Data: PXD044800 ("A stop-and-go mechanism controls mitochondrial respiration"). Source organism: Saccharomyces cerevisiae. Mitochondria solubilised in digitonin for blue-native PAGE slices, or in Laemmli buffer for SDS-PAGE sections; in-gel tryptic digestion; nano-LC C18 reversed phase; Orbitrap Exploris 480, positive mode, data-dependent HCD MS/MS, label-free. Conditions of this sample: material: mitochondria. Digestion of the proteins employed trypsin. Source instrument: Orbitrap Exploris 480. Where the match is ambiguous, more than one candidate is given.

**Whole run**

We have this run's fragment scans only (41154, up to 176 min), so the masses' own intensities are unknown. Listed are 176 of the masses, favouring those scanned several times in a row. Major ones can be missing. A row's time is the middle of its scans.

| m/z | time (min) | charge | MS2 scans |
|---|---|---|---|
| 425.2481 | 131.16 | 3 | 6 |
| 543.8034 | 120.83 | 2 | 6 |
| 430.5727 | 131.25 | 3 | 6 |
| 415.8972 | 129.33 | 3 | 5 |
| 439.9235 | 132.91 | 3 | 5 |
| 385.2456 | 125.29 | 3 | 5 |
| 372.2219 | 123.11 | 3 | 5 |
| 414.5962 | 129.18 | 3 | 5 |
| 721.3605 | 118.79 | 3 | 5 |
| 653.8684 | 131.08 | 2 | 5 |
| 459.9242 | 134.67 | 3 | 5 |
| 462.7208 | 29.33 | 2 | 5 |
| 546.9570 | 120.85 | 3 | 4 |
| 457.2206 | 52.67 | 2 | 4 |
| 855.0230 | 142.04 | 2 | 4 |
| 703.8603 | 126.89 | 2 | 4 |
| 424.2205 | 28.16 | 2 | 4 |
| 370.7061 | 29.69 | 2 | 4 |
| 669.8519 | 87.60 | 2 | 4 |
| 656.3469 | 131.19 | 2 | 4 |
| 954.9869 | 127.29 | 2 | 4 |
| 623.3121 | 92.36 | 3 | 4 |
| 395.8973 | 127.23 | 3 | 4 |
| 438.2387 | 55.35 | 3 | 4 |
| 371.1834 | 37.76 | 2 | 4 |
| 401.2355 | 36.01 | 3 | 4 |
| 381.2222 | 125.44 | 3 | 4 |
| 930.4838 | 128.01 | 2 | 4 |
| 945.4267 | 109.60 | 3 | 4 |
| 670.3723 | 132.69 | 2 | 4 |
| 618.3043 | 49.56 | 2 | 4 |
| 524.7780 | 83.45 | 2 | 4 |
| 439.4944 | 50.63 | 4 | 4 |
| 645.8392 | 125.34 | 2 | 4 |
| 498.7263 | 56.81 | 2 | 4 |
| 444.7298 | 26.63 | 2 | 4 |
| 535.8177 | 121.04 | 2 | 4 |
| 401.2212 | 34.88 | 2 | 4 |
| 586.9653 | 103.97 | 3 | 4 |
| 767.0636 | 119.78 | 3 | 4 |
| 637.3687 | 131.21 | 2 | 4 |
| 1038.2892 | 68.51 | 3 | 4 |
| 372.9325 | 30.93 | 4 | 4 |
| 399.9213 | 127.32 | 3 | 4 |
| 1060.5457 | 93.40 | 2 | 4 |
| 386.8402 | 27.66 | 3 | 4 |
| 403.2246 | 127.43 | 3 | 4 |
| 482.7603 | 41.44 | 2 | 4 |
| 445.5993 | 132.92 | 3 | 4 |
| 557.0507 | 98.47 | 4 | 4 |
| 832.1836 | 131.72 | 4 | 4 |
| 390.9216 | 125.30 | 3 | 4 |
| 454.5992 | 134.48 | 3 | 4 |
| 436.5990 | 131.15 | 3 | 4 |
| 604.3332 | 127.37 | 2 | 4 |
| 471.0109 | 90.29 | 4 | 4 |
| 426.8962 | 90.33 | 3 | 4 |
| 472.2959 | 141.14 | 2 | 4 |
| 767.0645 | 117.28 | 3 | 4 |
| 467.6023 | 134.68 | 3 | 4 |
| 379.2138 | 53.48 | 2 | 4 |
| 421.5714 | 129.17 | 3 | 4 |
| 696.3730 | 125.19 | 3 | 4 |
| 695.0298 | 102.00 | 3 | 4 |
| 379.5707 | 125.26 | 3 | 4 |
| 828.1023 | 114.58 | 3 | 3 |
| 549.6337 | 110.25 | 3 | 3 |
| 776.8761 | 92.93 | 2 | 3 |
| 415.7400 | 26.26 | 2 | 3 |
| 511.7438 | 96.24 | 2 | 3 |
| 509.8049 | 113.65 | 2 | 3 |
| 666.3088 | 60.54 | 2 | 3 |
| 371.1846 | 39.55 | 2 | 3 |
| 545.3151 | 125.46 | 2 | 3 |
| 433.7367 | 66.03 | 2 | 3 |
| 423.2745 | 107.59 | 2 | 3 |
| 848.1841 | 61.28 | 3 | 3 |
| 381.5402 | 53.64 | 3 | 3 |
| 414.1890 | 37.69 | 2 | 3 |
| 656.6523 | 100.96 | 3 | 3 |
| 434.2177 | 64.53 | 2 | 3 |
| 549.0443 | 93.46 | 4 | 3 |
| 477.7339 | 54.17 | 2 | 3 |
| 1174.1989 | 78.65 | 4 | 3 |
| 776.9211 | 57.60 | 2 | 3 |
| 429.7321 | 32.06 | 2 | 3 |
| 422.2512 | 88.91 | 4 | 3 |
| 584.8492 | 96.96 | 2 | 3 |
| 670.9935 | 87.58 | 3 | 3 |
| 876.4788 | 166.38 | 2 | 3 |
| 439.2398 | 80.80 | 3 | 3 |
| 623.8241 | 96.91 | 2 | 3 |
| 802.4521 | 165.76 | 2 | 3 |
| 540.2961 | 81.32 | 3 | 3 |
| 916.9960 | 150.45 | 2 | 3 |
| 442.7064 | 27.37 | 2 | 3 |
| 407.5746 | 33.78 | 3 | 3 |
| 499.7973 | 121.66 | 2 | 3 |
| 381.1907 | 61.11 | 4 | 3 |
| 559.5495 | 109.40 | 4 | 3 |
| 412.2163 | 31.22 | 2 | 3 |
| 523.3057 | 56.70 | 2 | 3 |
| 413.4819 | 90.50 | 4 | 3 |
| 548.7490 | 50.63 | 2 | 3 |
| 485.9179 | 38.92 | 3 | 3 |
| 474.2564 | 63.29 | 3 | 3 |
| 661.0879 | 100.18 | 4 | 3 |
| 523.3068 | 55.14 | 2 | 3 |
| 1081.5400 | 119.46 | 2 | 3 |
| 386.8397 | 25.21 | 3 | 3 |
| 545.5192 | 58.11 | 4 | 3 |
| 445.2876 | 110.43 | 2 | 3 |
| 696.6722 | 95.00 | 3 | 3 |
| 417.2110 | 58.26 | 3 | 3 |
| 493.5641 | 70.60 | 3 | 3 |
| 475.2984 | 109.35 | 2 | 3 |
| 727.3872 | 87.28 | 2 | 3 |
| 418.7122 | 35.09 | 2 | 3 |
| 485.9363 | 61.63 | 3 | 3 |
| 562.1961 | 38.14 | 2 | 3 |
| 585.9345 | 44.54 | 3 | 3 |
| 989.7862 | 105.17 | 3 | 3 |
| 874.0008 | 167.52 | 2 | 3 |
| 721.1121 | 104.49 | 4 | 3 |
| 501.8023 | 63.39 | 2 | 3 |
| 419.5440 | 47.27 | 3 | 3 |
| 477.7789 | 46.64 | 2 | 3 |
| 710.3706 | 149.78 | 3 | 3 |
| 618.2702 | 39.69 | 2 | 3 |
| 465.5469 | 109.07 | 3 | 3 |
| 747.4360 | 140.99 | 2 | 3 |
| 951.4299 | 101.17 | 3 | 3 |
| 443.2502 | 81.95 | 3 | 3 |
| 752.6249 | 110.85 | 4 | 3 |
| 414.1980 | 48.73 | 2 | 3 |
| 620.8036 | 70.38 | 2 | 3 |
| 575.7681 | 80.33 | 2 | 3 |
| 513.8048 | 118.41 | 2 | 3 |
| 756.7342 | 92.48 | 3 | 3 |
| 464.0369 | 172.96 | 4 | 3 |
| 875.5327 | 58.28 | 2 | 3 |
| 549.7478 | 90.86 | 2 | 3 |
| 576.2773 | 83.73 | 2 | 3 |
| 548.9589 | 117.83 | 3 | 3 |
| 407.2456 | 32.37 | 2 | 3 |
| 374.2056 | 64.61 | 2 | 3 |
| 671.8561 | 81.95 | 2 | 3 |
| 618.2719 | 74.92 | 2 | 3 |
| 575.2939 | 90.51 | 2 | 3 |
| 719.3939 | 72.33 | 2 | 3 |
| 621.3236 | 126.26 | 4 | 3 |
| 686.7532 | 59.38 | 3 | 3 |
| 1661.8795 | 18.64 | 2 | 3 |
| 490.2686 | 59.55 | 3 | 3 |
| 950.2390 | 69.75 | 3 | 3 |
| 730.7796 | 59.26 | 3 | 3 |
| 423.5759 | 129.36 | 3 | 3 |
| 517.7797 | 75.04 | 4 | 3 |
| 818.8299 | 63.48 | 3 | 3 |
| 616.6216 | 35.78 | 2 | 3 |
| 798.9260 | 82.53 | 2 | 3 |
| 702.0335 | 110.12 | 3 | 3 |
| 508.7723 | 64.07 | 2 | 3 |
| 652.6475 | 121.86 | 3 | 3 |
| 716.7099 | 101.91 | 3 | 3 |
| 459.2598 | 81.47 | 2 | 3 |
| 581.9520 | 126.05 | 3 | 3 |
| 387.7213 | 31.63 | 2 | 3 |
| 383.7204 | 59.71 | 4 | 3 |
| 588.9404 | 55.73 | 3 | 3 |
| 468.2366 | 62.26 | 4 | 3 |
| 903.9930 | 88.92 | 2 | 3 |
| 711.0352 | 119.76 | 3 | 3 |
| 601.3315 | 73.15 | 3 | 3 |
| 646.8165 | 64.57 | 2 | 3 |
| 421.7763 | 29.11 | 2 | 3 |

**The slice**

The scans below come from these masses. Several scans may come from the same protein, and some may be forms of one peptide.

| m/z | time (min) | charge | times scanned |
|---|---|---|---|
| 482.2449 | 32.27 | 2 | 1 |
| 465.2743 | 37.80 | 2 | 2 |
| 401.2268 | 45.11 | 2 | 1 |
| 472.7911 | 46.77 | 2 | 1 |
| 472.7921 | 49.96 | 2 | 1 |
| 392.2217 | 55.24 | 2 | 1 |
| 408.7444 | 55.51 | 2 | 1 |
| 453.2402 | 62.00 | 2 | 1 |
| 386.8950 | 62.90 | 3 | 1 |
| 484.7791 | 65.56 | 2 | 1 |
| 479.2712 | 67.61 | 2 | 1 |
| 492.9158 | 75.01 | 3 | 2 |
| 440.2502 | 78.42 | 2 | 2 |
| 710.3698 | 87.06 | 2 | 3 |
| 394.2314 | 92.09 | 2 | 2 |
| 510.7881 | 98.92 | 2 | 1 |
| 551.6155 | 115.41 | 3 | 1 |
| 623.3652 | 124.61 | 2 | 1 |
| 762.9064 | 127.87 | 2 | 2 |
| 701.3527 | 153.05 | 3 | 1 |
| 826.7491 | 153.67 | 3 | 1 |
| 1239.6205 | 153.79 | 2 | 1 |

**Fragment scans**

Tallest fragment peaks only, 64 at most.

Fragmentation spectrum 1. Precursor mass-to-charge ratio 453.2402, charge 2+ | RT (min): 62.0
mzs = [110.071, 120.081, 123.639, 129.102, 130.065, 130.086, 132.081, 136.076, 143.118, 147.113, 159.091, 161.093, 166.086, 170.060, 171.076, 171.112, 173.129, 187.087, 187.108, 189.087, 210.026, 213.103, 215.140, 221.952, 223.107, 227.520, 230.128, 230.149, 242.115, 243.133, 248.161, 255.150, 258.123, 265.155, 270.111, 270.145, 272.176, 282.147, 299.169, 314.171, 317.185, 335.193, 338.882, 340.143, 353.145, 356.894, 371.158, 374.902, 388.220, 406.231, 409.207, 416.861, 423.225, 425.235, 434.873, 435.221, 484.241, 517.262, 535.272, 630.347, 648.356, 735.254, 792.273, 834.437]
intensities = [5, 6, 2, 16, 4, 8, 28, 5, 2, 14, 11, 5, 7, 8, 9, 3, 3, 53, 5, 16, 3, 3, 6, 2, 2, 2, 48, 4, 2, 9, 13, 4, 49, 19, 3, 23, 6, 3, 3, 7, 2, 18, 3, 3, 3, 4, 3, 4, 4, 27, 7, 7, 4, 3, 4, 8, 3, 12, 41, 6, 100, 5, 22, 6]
ID: AWIEASTK
Assignment confidence: 99%
Source protein: Citrate/oxoglutarate carrier protein (YHM2, Q04013)
Ions assigned: [(129.10, "y1-H2O"), (130.09, "y1-NH3"), (147.11, "y1"), (159.09, "W immonium"), (161.09, "internal ST-CO"), (171.08, "internal ST-H2O"), (189.09, "internal ST"), (215.14, "internal IE-CO"), (230.13, "a2"), (230.15, "y2-H2O"), (243.13, "internal IE"), (248.16, "y2"), (258.12, "b2"), (314.17, "internal IEA"), (317.19, "y3-H2O"), (335.19, "y3"), (388.22, "y4-H2O"), (406.23, "y4"), (409.21, "y7-NH3^2+"), (517.26, "y5-H2O"), (535.27, "y5"), (630.35, "y6-H2O"), (648.36, "y6"), (834.44, "y7")]

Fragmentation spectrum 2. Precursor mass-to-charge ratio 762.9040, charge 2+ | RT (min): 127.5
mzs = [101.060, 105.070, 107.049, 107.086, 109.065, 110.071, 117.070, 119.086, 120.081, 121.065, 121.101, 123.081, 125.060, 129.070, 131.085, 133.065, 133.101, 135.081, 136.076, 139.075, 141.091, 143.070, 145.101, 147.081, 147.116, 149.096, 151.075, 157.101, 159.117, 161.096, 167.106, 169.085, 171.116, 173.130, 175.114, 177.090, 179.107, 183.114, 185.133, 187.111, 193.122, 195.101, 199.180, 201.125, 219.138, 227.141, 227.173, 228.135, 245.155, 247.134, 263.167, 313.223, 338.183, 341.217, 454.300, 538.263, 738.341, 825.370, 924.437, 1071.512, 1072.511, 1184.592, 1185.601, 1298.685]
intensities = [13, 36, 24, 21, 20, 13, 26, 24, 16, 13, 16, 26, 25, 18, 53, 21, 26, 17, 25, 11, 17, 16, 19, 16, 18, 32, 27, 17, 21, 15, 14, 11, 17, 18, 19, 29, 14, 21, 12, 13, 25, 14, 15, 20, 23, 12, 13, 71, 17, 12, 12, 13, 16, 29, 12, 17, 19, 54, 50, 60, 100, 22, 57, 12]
ID: GAVLLFVSAEAEYR
Assignment confidence: 99%
Source protein: Citrate/oxoglutarate carrier protein (YHM2, Q04013)
Ions assigned: [(120.08, "F immonium"), (136.08, "Y immonium"), (228.14, "b3"), (313.22, "a4"), (338.18, "y2"), (341.22, "b4"), (454.30, "b5"), (538.26, "y4"), (738.34, "y6"), (825.37, "y7"), (924.44, "y8"), (1071.51, "y9"), (1184.59, "y10")]

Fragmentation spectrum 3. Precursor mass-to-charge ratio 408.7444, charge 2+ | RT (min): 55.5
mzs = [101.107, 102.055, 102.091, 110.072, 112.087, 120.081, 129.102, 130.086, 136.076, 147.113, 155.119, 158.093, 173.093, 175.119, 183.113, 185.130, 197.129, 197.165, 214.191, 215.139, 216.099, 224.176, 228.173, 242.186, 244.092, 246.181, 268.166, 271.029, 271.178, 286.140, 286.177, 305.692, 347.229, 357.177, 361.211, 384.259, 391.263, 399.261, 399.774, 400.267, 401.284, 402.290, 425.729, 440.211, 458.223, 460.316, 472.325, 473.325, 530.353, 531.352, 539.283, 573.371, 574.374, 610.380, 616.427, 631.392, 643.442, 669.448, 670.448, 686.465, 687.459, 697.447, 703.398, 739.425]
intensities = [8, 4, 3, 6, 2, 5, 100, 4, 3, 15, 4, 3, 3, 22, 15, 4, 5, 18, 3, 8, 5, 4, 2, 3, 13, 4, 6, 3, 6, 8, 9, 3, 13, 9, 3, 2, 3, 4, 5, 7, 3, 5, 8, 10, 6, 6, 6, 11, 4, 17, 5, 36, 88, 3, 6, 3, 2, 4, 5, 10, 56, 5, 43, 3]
ID: ID(+57.02)AITVK
Assignment confidence: 85%
Source protein: Cytochrome b-c1 complex subunit 1, mitochondrial (COR1, P07256)
Ions assigned: [(101.11, "K immonium"), (129.10, "y1-H2O"), (130.09, "y1-NH3"), (147.11, "y1"), (246.18, "y2"), (286.14, "b2"), (347.23, "y3"), (357.18, "b3"), (460.32, "y4"), (531.35, "y5"), (703.40, "y6")]

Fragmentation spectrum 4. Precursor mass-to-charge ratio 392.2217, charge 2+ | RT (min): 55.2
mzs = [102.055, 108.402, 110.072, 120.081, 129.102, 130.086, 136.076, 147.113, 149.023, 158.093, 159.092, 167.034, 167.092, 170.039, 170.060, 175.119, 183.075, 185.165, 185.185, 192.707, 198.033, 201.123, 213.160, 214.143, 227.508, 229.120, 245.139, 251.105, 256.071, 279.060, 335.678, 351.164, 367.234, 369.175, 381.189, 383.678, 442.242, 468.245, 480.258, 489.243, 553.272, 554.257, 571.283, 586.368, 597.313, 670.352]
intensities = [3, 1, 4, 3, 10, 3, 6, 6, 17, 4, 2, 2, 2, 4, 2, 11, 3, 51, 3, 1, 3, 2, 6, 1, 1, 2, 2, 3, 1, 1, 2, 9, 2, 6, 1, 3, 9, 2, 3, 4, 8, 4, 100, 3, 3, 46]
ID: LVED(-18.01)GIR
Assignment confidence: 85%
Source protein: Citrate/oxoglutarate carrier protein (YHM2, Q04013)
Ions assigned: [(102.06, "E immonium"), (158.09, "y1-NH3"), (175.12, "y1"), (185.17, "a2"), (201.12, "internal VE-CO"), (213.16, "b2"), (229.12, "internal VE"), (335.68, "y6^2+"), (442.24, "y4"), (553.27, "y5-H2O"), (554.26, "y5-NH3"), (571.28, "y5"), (670.35, "y6")]

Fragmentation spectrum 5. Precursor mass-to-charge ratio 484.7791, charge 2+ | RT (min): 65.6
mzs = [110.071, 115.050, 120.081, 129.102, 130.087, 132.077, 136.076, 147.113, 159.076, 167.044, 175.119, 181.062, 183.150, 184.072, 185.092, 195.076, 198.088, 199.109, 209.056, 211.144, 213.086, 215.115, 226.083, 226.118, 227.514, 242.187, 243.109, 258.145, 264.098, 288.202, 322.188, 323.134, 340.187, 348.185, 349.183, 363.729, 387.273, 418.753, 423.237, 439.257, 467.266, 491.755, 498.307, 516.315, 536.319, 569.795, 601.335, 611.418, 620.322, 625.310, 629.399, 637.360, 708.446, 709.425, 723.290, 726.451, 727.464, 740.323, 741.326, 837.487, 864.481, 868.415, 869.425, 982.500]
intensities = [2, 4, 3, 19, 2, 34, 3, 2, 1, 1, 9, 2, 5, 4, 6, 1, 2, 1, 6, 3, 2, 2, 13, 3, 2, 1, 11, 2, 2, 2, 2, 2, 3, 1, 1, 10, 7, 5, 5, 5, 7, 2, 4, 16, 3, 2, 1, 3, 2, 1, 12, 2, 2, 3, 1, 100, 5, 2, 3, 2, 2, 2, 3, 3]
ID: NQPIEVIR
Assignment confidence: 99%
Source protein: Citrate/oxoglutarate carrier protein (YHM2, Q04013)
Ions assigned: [(175.12, "y1"), (183.15, "internal PI-CO"), (211.14, "internal PI"), (215.12, "a2"), (226.08, "b2-NH3"), (226.12, "internal QP"), (243.11, "b2"), (288.20, "y2"), (323.13, "b3-NH3"), (340.19, "internal PIE"), (363.73, "y6^2+"), (387.27, "y3"), (418.75, "y7-H2O^2+"), (439.26, "internal PIEV"), (498.31, "y4-H2O"), (516.32, "y4"), (629.40, "y5"), (708.45, "y6-H2O"), (709.43, "y6-NH3"), (726.45, "y6"), (837.49, "y7-NH3")]

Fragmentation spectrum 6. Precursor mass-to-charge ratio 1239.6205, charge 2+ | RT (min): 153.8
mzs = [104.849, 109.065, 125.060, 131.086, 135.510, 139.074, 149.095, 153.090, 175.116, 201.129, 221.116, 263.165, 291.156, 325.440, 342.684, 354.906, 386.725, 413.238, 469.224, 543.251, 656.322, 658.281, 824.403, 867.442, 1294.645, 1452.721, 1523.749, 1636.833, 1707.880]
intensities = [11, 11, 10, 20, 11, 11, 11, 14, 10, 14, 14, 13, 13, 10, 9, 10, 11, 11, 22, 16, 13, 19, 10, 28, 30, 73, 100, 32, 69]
ID: LWDQDIAIAGTGQIEGLLDYMR
Assignment confidence: 90%
Source protein: Cytochrome b-c1 complex subunit 1, mitochondrial (COR1, P07256)
Ions assigned: [(175.12, "y1"), (413.24, "internal DIAI"), (469.22, "y3"), (543.25, "b4"), (658.28, "b5"), (824.40, "b7-H2O"), (867.44, "y7"), (1294.65, "y11"), (1452.72, "y13"), (1523.75, "y14"), (1636.83, "y15"), (1707.88, "y16")]

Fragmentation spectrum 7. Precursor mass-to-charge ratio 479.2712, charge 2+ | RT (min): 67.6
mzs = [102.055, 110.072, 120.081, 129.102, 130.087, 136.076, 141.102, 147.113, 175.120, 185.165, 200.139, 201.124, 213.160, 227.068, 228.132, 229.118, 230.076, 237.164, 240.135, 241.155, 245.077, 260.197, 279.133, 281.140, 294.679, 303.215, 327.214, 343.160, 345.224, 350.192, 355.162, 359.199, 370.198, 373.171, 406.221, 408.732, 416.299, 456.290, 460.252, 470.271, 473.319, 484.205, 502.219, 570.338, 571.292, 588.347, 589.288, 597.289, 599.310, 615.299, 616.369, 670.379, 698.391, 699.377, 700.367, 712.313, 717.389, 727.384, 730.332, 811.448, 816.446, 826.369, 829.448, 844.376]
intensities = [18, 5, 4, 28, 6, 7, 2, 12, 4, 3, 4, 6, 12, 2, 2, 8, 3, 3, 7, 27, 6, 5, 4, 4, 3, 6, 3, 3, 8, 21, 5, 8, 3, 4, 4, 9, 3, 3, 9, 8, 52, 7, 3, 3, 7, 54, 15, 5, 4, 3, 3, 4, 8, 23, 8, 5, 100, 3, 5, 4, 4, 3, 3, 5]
ID: (+27.99)-LVEDGIRK
Assignment confidence: 85%
Source protein: Citrate/oxoglutarate carrier protein (YHM2, Q04013)
Ions assigned: [(102.06, "E immonium"), (129.10, "y1-H2O"), (130.09, "y1-NH3"), (147.11, "y1"), (201.12, "internal VE-CO"), (213.16, "a2"), (227.07, "internal ED-H2O"), (229.12, "internal VE"), (237.16, "y4^2+"), (241.16, "b2"), (245.08, "internal ED"), (294.68, "y5^2+"), (303.22, "y2"), (327.21, "internal GIR"), (350.19, "y6-H2O^2+"), (359.20, "y6^2+"), (370.20, "b3"), (406.22, "b7^2+"), (408.73, "y7^2+"), (416.30, "y3"), (456.29, "y4-NH3"), (470.27, "parent-H2O^2+"), (473.32, "y4"), (570.34, "y5-H2O"), (588.35, "y5"), (699.38, "y6-H2O"), (700.37, "y6-NH3"), (717.39, "y6")]

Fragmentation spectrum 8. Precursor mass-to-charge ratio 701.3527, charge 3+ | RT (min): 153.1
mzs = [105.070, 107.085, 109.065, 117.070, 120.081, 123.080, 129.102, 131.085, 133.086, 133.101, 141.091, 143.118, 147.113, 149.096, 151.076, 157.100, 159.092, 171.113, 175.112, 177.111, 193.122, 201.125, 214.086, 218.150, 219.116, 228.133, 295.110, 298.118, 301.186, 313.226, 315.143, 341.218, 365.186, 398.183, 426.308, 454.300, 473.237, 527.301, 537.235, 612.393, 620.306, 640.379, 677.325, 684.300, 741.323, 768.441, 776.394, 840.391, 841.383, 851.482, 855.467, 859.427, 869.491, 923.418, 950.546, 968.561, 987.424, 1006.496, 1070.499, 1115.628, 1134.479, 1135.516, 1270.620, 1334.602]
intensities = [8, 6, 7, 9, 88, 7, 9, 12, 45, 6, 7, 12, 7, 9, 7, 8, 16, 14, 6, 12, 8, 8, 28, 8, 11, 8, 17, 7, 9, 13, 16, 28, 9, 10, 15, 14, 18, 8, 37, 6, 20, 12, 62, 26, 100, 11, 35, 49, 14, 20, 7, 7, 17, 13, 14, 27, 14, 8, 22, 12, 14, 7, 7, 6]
ID: IGLGIWQTVFM(+15.99)VGFGDM(+15.99)AK
Assignment confidence: 99%
Source protein: Citrate/oxoglutarate carrier protein (YHM2, Q04013)
Ions assigned: [(120.08, "F immonium"), (129.10, "y1-H2O"), (143.12, "a2"), (147.11, "y1"), (159.09, "W immonium"), (171.11, "b2"), (201.13, "y2-NH3"), (218.15, "y2"), (228.13, "internal GLG"), (295.11, "internal FM(+15.99)"), (301.19, "y3-CH4SO"), (313.23, "a4"), (315.14, "internal WQ"), (341.22, "b4"), (365.19, "y3"), (426.31, "a5"), (454.30, "b5"), (473.24, "y5-CH4SO"), (537.24, "y5"), (620.31, "y6-CH4SO"), (640.38, "b6"), (677.33, "y7-CH4SO"), (684.30, "y6"), (741.32, "y7"), (768.44, "b7"), (776.39, "y8-CH4SO"), (840.39, "y8"), (851.48, "b8-H2O"), (869.49, "b8"), (950.55, "b9-H2O"), (968.56, "b9"), (987.42, "y9"), (1070.50, "y10-CH4SO"), (1115.63, "b10"), (1134.48, "y10"), (1270.62, "y12-CH4SO"), (1334.60, "y12")]

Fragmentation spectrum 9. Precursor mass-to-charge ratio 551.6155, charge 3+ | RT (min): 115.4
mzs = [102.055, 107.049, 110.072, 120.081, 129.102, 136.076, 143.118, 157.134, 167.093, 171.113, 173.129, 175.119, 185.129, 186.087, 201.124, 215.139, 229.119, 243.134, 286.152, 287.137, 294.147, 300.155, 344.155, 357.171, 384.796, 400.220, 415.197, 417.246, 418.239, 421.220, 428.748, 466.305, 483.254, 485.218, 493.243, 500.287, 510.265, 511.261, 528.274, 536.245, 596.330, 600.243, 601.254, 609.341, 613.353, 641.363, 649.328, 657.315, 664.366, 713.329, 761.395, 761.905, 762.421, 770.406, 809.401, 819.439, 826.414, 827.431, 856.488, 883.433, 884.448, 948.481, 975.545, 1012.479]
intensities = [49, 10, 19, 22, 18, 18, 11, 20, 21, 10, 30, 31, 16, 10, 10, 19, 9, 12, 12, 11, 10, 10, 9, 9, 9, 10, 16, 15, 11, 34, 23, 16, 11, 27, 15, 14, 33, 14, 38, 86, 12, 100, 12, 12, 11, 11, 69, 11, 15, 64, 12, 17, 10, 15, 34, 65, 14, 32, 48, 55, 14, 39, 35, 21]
ID: IAGTGQIEGLLDYM(+15.99)R
Assignment confidence: 99%
Source protein: Cytochrome b-c1 complex subunit 1, mitochondrial (COR1, P07256)
Ions assigned: [(102.06, "E immonium"), (136.08, "Y immonium"), (157.13, "a2"), (175.12, "y1"), (185.13, "b2"), (287.14, "internal TGQ"), (300.16, "internal IEG"), (344.16, "internal GTGQ"), (357.17, "y5^2+"), (400.22, "b5"), (421.22, "y3-CH4SO"), (485.22, "y3"), (500.29, "a6"), (510.27, "b6-H2O"), (528.27, "b6"), (536.25, "y4-CH4SO"), (600.24, "y4"), (641.36, "b7"), (649.33, "y5-CH4SO"), (713.33, "y5"), (762.42, "y6-CH4SO"), (770.41, "b8"), (819.44, "y7-CH4SO"), (826.41, "y6"), (827.43, "b9"), (883.43, "y7"), (948.48, "y8-CH4SO"), (1012.48, "y8")]

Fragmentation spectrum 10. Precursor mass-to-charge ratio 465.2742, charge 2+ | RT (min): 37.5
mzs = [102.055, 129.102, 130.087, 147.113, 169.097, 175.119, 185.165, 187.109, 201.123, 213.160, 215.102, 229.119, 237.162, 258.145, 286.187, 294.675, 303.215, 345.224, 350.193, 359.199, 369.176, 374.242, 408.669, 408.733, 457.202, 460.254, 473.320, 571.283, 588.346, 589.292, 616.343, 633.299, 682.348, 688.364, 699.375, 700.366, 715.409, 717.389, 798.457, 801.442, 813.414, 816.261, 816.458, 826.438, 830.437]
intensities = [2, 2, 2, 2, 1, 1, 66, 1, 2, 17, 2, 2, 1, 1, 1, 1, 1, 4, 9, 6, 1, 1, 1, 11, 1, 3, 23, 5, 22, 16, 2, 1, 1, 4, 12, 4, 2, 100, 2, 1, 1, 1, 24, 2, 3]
Relative to scan 7, the neutral mass is about 27.99 Da lighter. The peaks in common include scan 7's y2, y4, y4^2+, y5, y5^2+, y6, y6^2+ and y7^2+. Moved by the same mass: that scan's b2 to 213.16.
ID: LVEDGIRK
Assignment confidence: 99%
Source protein: Citrate/oxoglutarate carrier protein (YHM2, Q04013)
Ions assigned: [(102.06, "E immonium"), (129.10, "y1-H2O"), (130.09, "y1-NH3"), (147.11, "y1"), (185.17, "a2"), (201.12, "internal VE-CO"), (213.16, "b2"), (229.12, "internal VE"), (237.16, "y4^2+"), (286.19, "y2-NH3"), (294.68, "y5^2+"), (303.22, "y2"), (350.19, "y6-H2O^2+"), (359.20, "y6^2+"), (408.73, "y7^2+"), (473.32, "y4"), (588.35, "y5"), (699.38, "y6-H2O"), (700.37, "y6-NH3"), (717.39, "y6"), (816.46, "y7")]
Probable co-eluting peptide: VDVNQVQK, 2+, precursor 465.26. Ions: b2 215.10, y3 374.24, y5 616.34, y6 715.41, y7 830.44

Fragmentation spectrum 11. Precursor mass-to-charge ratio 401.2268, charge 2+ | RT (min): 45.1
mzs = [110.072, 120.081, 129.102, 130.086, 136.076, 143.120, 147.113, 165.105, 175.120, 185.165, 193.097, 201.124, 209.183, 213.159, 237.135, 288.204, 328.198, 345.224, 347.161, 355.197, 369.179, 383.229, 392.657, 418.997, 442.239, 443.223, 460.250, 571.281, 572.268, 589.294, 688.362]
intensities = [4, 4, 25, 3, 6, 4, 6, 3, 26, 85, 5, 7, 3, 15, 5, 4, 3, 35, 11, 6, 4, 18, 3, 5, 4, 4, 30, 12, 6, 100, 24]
Compared with scan 4, this peptide measures about 18.01 Da heavier. The peaks in common include that scan's b2 and y1. Shifted by that mass: scan 4's y4 to 460.25, y5 to 589.29, y6 to 688.36.
ID: LVEDGIR
Assignment confidence: 99%
Source protein: Citrate/oxoglutarate carrier protein (YHM2, Q04013)
Ions assigned: [(175.12, "y1"), (185.17, "a2"), (213.16, "b2"), (288.20, "y2"), (328.20, "y3-NH3"), (345.22, "y3"), (442.24, "y4-H2O"), (443.22, "y4-NH3"), (460.25, "y4"), (571.28, "y5-H2O"), (572.27, "y5-NH3"), (589.29, "y5"), (688.36, "y6")]

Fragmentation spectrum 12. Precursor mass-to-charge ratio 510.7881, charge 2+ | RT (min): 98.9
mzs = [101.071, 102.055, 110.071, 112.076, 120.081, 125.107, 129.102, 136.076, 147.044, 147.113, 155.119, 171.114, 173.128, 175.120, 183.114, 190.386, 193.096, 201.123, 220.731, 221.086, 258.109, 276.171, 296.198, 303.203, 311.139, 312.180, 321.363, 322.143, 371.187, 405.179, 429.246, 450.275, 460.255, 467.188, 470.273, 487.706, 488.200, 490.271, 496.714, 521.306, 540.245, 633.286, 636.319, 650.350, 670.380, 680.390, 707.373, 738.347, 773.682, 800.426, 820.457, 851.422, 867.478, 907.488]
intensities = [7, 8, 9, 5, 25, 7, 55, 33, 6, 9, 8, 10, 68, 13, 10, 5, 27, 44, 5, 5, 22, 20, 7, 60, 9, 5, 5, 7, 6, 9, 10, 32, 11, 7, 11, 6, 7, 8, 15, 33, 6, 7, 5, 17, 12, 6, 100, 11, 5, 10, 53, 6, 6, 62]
ID: LSLGEAFK(+27.99)K
Assignment confidence: 90%
Source protein: Cytochrome b-c1 complex subunit 1, mitochondrial (COR1, P07256)
Ions assigned: [(102.06, "E immonium"), (120.08, "F immonium"), (129.10, "y1-H2O"), (147.11, "y1"), (171.11, "internal LG"), (173.13, "a2"), (183.11, "b2-H2O"), (201.12, "b2"), (258.11, "internal GEA"), (296.20, "b3-H2O"), (303.20, "y2"), (405.18, "internal GEAF"), (450.28, "y3"), (521.31, "y4"), (650.35, "y5"), (707.37, "y6"), (820.46, "y7"), (907.49, "y8")]

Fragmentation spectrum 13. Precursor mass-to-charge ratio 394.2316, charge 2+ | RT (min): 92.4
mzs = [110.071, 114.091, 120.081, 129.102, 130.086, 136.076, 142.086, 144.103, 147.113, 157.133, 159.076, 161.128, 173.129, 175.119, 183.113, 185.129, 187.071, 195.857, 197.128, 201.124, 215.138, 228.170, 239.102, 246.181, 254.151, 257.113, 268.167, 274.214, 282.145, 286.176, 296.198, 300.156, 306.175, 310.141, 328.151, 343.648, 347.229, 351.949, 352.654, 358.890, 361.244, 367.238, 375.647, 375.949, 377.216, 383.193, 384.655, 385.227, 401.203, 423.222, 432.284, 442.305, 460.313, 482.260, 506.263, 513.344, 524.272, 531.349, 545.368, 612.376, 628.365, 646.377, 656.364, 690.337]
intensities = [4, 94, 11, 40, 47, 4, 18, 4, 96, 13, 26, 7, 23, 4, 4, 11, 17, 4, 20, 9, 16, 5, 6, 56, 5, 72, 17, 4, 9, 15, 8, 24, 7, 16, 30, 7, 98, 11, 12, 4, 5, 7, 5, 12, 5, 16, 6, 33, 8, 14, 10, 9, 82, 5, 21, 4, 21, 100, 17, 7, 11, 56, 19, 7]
Relative to scan 3, this peptide measures about 29.03 Da lighter. Recurring here: scan 3's y1, y2, y3, y4 and y5. Shifted by that mass: scan 3's b2 to 257.11, b3 to 328.15.
ID: (+27.99)-IDAITVK
Assignment confidence: 90%
Source protein: Cytochrome b-c1 complex subunit 1, mitochondrial (COR1, P07256)
Ions assigned: [(114.09, "a1"), (129.10, "y1-H2O"), (130.09, "y1-NH3"), (142.09, "b1"), (147.11, "y1"), (157.13, "internal AI-CO"), (159.08, "internal DA-CO"), (173.13, "internal TV-CO"), (183.11, "internal TV-H2O"), (185.13, "internal AI"), (187.07, "internal DA"), (197.13, "internal IT-H2O"), (201.12, "internal TV"), (215.14, "internal IT"), (228.17, "y2-H2O"), (239.10, "b2-H2O"), (246.18, "y2"), (257.11, "b2"), (268.17, "internal AIT-H2O"), (286.18, "internal AIT"), (300.16, "a3"), (310.14, "b3-H2O"), (328.15, "b3"), (347.23, "y3"), (385.23, "parent-H2O^2+"), (401.20, "internal DAIT"), (423.22, "b4-H2O"), (442.31, "y4-H2O"), (460.31, "y4"), (513.34, "y5-H2O"), (524.27, "b5-H2O"), (531.35, "y5"), (628.37, "y6-H2O"), (646.38, "y6")]

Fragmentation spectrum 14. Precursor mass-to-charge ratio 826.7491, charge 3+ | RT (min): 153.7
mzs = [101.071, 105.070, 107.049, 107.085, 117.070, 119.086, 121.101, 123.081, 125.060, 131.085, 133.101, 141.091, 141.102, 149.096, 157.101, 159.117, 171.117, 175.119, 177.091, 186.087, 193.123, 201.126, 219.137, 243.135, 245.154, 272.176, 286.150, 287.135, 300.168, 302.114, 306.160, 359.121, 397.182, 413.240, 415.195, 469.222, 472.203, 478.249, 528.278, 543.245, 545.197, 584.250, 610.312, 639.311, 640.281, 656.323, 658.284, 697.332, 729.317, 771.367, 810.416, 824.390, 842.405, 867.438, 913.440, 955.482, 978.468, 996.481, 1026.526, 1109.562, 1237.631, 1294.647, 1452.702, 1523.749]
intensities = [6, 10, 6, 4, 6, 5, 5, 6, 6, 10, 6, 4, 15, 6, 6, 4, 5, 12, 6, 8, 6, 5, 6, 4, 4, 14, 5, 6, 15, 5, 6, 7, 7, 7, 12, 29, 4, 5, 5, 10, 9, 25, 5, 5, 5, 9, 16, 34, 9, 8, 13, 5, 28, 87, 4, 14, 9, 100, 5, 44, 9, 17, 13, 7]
Same neutral mass as scan 6, in a different charge state and at about the same time. The peaks in common include that scan's b5, y1, y3, y7, y11, y13 and y14.
ID: LWDQDIAIAGTGQIEGLLDYMR
Assignment confidence: 99%
Source protein: Cytochrome b-c1 complex subunit 1, mitochondrial (COR1, P07256)
Ions assigned: [(101.07, "Q immonium"), (175.12, "y1"), (186.09, "internal GQ"), (243.14, "internal IE"), (272.18, "a2"), (287.14, "internal TGQ"), (300.17, "b2"), (302.11, "internal WD"), (306.16, "y2"), (359.12, "internal DQD"), (397.18, "b3-H2O"), (413.24, "internal DIAI"), (415.20, "b3"), (469.22, "y3"), (472.20, "internal DQDI"), (545.20, "internal WDQD"), (584.25, "y4"), (610.31, "y10-H2O^2+"), (639.31, "y11-NH3^2+"), (658.28, "b5"), (697.33, "y5"), (771.37, "b6"), (810.42, "y6"), (824.39, "b7-H2O"), (842.41, "b7"), (867.44, "y7"), (955.48, "b8"), (978.47, "y8-H2O"), (996.48, "y8"), (1026.53, "b9"), (1109.56, "y9"), (1237.63, "y10"), (1294.65, "y11"), (1452.70, "y13"), (1523.75, "y14")]

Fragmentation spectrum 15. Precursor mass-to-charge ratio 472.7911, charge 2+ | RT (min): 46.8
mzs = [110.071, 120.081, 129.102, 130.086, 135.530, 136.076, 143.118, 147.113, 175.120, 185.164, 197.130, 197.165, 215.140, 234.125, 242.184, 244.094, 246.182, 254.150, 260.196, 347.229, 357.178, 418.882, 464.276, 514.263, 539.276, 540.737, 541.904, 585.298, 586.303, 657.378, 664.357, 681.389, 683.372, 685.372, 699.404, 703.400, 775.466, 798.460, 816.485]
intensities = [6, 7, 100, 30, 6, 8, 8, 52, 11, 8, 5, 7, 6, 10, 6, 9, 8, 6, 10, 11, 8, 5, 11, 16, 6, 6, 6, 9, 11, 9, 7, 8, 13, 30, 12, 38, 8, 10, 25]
Relative to scan 3, the neutral mass is about 128.09 Da heavier. Shared peaks include that scan's y1, y2, y3 and y6.
ID: KID(+57.02)AITVK
Assignment confidence: 70%
Source protein: Cytochrome b-c1 complex subunit 1, mitochondrial (COR1, P07256), if the peptide is right
Ions assigned: [(129.10, "y1-H2O"), (130.09, "y1-NH3"), (147.11, "y1"), (242.18, "b2"), (246.18, "y2"), (347.23, "y3"), (357.18, "internal ID(+57.02)A"), (464.28, "parent-NH3^2+"), (681.39, "b6-H2O"), (699.40, "b6"), (703.40, "y6"), (816.49, "y7")]

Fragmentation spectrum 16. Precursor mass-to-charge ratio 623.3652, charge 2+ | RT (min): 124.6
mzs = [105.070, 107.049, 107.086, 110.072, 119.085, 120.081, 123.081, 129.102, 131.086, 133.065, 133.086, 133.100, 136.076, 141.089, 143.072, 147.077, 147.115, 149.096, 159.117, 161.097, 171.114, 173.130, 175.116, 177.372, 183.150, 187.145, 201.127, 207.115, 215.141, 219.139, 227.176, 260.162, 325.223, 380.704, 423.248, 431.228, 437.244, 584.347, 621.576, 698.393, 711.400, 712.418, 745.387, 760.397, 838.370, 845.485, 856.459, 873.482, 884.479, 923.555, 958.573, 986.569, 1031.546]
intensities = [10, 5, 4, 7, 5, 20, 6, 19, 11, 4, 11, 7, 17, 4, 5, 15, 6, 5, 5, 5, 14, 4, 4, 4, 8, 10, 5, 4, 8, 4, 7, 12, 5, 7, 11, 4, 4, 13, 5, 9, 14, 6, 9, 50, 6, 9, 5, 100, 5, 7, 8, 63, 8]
ID: KPVSFSNILLGA
Assignment confidence: 75%
Source protein: Citrate/oxoglutarate carrier protein (YHM2, Q04013), if the peptide is right
Ions assigned: [(120.08, "F immonium"), (147.08, "y2"), (171.11, "internal LG"), (227.18, "internal IL"), (260.16, "y3"), (325.22, "b3"), (380.70, "b7^2+"), (431.23, "internal PVSF"), (437.24, "b8^2+"), (760.40, "b7"), (845.49, "a8"), (856.46, "b8-NH3"), (873.48, "b8"), (958.57, "a9"), (986.57, "b9")]

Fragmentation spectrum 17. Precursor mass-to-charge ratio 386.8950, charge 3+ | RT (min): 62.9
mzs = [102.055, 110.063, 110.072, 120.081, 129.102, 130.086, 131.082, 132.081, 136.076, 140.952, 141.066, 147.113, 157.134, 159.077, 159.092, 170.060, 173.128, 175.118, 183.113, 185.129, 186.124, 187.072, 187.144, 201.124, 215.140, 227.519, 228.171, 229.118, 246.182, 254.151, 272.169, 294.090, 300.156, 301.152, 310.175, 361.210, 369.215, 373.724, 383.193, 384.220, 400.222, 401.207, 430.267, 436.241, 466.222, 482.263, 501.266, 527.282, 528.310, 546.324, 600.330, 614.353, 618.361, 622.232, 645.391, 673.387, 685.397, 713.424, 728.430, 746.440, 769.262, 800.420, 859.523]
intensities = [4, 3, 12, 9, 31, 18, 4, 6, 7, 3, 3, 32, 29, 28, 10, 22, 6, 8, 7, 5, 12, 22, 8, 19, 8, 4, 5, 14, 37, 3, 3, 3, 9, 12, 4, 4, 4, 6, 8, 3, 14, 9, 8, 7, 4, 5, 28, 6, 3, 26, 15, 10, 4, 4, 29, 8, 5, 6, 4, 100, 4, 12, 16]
ID: IDAITVK(+57.02)DVK
Assignment confidence: 70%
Source protein: Cytochrome b-c1 complex subunit 1, mitochondrial (COR1, P07256), if the peptide is right
Ions assigned: [(129.10, "y1-H2O"), (130.09, "y1-NH3"), (147.11, "y1"), (157.13, "internal AI-CO"), (159.08, "internal DA-CO"), (185.13, "internal AI"), (187.07, "internal DA"), (187.14, "internal IT-CO"), (201.12, "a2"), (215.14, "internal IT"), (228.17, "y2-H2O"), (229.12, "b2"), (246.18, "y2"), (300.16, "b3"), (301.15, "internal K(+57.02)D"), (361.21, "y3"), (373.72, "y6^2+"), (400.22, "internal VK(+57.02)D"), (430.27, "y7^2+"), (501.27, "internal TVK(+57.02)D"), (528.31, "y4-H2O"), (546.32, "y4"), (645.39, "y5"), (728.43, "y6-H2O"), (746.44, "y6"), (859.52, "y7")]

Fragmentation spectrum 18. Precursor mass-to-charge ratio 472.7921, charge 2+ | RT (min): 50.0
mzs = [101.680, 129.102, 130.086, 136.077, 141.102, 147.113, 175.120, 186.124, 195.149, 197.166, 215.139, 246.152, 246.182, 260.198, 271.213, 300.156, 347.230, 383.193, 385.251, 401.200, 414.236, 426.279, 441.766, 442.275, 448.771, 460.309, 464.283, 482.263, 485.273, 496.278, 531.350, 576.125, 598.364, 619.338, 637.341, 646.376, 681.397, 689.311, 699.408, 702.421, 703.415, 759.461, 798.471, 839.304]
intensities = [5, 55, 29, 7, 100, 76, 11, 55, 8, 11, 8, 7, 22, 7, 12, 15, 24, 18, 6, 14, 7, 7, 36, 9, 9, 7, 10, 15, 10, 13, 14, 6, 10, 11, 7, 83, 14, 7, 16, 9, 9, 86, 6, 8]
Compared with scan 3, the neutral mass is about 128.10 Da heavier. Shared peaks include that scan's y1, y2, y3, y4 and y5. Moved by the same mass: that scan's b2 to 414.24 (b3 here), b3 to 485.27 (b4 here).
ID: K(+57.02)IDAITVK
Assignment confidence: 75%
Next best: (+57.02)-KIDAITVK, probability 15%
Source protein: Cytochrome b-c1 complex subunit 1, mitochondrial (COR1, P07256)
Ions assigned (first sequence): [(129.10, "y1-H2O"), (130.09, "y1-NH3"), (147.11, "y1"), (215.14, "internal IT"), (246.18, "y2"), (271.21, "a2"), (300.16, "internal IDA"), (347.23, "y3"), (401.20, "internal DAIT"), (414.24, "b3"), (460.31, "y4"), (464.28, "parent-NH3^2+"), (485.27, "b4"), (531.35, "y5"), (598.36, "b5"), (646.38, "y6"), (681.40, "b6-H2O"), (699.41, "b6"), (759.46, "y7"), (798.47, "b7")]

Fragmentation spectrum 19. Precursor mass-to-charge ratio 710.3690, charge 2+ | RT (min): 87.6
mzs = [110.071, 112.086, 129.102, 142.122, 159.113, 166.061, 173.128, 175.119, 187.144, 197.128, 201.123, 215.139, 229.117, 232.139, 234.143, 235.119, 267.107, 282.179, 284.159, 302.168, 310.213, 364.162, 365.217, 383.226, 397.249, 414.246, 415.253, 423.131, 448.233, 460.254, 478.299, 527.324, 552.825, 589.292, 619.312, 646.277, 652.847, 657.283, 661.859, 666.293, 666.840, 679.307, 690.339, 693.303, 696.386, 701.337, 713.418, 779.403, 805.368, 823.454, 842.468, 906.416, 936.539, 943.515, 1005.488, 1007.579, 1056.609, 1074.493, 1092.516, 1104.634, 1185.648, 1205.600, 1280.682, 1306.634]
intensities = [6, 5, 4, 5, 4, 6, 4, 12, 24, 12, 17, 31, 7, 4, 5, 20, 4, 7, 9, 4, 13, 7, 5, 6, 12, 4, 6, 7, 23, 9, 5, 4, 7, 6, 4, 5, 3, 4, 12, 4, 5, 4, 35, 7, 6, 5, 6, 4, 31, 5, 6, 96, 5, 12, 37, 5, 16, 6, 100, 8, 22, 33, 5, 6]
ID: LTISVTDTEVE(+57.02)R
Assignment confidence: 70%
Source protein: Cytochrome b-c1 complex subunit 1, mitochondrial (COR1, P07256), if the peptide is right
Ions assigned: [(112.09, "R-NH3 immonium"), (173.13, "internal IS-CO"), (175.12, "y1"), (187.14, "a2"), (197.13, "b2-H2O"), (201.12, "internal IS"), (215.14, "b2"), (229.12, "internal EV"), (310.21, "b3-H2O"), (415.25, "b4"), (460.25, "y3"), (589.29, "y4"), (690.34, "y5"), (805.37, "y6"), (906.42, "y7"), (1005.49, "y8"), (1092.52, "y9"), (1205.60, "y10")]

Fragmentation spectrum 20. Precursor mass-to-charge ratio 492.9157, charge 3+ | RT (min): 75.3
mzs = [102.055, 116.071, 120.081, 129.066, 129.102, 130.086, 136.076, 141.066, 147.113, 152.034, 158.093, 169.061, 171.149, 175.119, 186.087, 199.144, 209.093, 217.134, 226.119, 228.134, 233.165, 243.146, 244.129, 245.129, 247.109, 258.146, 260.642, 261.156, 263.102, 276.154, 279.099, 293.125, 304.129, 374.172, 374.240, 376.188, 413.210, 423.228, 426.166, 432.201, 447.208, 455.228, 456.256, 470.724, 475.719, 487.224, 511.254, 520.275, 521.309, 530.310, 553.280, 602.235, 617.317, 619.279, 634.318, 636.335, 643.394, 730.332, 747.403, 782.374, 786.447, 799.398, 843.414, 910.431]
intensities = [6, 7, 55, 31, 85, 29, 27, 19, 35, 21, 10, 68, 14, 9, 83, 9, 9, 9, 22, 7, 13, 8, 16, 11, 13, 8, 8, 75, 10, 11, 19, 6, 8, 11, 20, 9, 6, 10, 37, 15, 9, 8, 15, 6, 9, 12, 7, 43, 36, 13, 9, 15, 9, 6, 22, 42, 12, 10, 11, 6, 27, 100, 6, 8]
ID: (+27.99)-TNKDDKLNPFEK
Assignment confidence: 80%
Next best: T(+27.99)NKDDKLNPFEK, probability 5%
Source protein: Citrate/oxoglutarate carrier protein (YHM2, Q04013)
Ions assigned (first sequence): [(102.06, "a1"), (120.08, "F immonium"), (129.10, "y1-H2O"), (130.09, "y1-NH3"), (147.11, "y1"), (258.15, "y2-H2O"), (260.64, "y4^2+"), (276.15, "y2"), (374.17, "internal PFE"), (413.21, "b7-H2O^2+"), (423.23, "y3"), (470.72, "b8-NH3^2+"), (520.28, "y4"), (553.28, "y9^2+"), (602.24, "b5"), (617.32, "y10^2+"), (634.32, "y5"), (730.33, "b6"), (747.40, "y6"), (843.41, "b7")]

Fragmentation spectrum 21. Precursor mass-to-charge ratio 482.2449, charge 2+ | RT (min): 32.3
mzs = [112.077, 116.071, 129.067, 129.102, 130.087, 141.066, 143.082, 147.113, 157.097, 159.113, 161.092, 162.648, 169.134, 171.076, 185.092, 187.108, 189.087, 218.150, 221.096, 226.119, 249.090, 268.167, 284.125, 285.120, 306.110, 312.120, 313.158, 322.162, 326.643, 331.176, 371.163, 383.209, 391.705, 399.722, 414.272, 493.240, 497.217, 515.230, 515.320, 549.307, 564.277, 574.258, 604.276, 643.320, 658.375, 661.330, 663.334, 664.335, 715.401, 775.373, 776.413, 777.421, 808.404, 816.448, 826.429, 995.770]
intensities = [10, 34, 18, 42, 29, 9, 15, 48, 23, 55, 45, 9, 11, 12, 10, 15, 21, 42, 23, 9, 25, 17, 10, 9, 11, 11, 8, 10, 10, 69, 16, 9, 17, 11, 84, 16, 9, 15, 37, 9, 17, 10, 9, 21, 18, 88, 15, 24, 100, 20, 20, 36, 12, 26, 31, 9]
ID: M(+15.99)TGE(+14.02)TPVAK
Assignment confidence: 90%
Source protein: Citrate/oxoglutarate carrier protein (YHM2, Q04013)
Ions assigned: [(129.10, "y1-H2O"), (130.09, "y1-NH3"), (147.11, "y1"), (185.09, "b2-CH4SO"), (218.15, "y2"), (221.10, "a2"), (249.09, "b2"), (268.17, "internal PVA"), (306.11, "b3"), (399.72, "y8-H2O^2+"), (414.27, "y4"), (515.32, "y5"), (658.38, "y6"), (715.40, "y7"), (816.45, "y8")]

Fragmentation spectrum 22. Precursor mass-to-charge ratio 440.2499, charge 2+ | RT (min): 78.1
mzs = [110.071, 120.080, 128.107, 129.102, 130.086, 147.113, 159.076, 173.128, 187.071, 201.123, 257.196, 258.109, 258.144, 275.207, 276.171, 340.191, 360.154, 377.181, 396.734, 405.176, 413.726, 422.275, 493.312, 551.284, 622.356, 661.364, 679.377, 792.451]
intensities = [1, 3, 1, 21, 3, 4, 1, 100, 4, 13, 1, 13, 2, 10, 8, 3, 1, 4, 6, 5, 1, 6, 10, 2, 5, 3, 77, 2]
ID: SLGEAFKK
Assignment confidence: 99%
Source protein: Cytochrome b-c1 complex subunit 1, mitochondrial (COR1, P07256)
Ions assigned: [(120.08, "F immonium"), (129.10, "y1-H2O"), (130.09, "y1-NH3"), (147.11, "y1"), (159.08, "internal GE-CO"), (173.13, "a2"), (187.07, "internal GE"), (201.12, "b2"), (257.20, "y2-H2O"), (258.11, "internal GEA"), (258.14, "b3"), (275.21, "y2"), (276.17, "internal FK"), (340.19, "y6^2+"), (396.73, "y7^2+"), (405.18, "internal GEAF"), (422.28, "y3"), (493.31, "y4"), (622.36, "y5"), (661.36, "y6-H2O"), (679.38, "y6")]

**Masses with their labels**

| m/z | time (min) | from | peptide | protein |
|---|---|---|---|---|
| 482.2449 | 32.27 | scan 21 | M(+15.99)TGE(+14.02)TPVAK | YHM2 |
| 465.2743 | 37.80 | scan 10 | LVEDGIRK | YHM2 |
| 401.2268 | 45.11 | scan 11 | LVEDGIR | YHM2 |
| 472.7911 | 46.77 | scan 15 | KID(+57.02)AITVK (uncertain) | COR1, if the peptide is right |
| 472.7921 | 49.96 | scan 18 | K(+57.02)IDAITVK (site uncertain) | COR1 |
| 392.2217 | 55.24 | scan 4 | LVED(-18.01)GIR | YHM2 |
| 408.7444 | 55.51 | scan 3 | ID(+57.02)AITVK | COR1 |
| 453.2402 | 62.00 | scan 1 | AWIEASTK | YHM2 |
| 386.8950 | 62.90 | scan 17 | IDAITVK(+57.02)DVK (uncertain) | COR1, if the peptide is right |
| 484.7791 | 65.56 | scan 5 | NQPIEVIR | YHM2 |
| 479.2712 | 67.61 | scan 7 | (+27.99)-LVEDGIRK | YHM2 |
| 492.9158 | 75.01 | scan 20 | (+27.99)-TNKDDKLNPFEK (site uncertain) | YHM2 |
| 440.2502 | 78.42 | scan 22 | SLGEAFKK | COR1 |
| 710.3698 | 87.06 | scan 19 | LTISVTDTEVE(+57.02)R (uncertain) | COR1, if the peptide is right |
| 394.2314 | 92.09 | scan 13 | (+27.99)-IDAITVK | COR1 |
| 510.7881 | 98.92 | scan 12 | LSLGEAFK(+27.99)K | COR1 |
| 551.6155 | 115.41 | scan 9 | IAGTGQIEGLLDYM(+15.99)R | COR1 |
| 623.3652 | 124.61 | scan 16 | KPVSFSNILLGA (uncertain) | YHM2, if the peptide is right |
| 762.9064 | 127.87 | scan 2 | GAVLLFVSAEAEYR | YHM2 |
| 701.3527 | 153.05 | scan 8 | IGLGIWQTVFM(+15.99)VGFGDM(+15.99)AK | YHM2 |
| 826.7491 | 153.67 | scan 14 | LWDQDIAIAGTGQIEGLLDYMR | COR1 |
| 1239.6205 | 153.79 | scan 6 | LWDQDIAIAGTGQIEGLLDYMR | COR1 |

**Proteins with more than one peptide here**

- Scans 1, 2, 4, 5, 7, 8, 10, 11, 20 and 21: 8 peptides of Citrate/oxoglutarate carrier protein (YHM2, Q04013). These scans cover residues 80-101, 195-202, 207-218, 232-239, 281-299 and 305-313 of its 314 residues. Scan 16 may belong here too.
- Scans 3, 6, 9, 12, 13, 14, 18 and 22: 6 peptides of Cytochrome b-c1 complex subunit 1, mitochondrial (COR1, P07256). These scans cover residues 401-416 and 426-447 of its 457 residues. Scans 15, 17 and 19 may belong here too.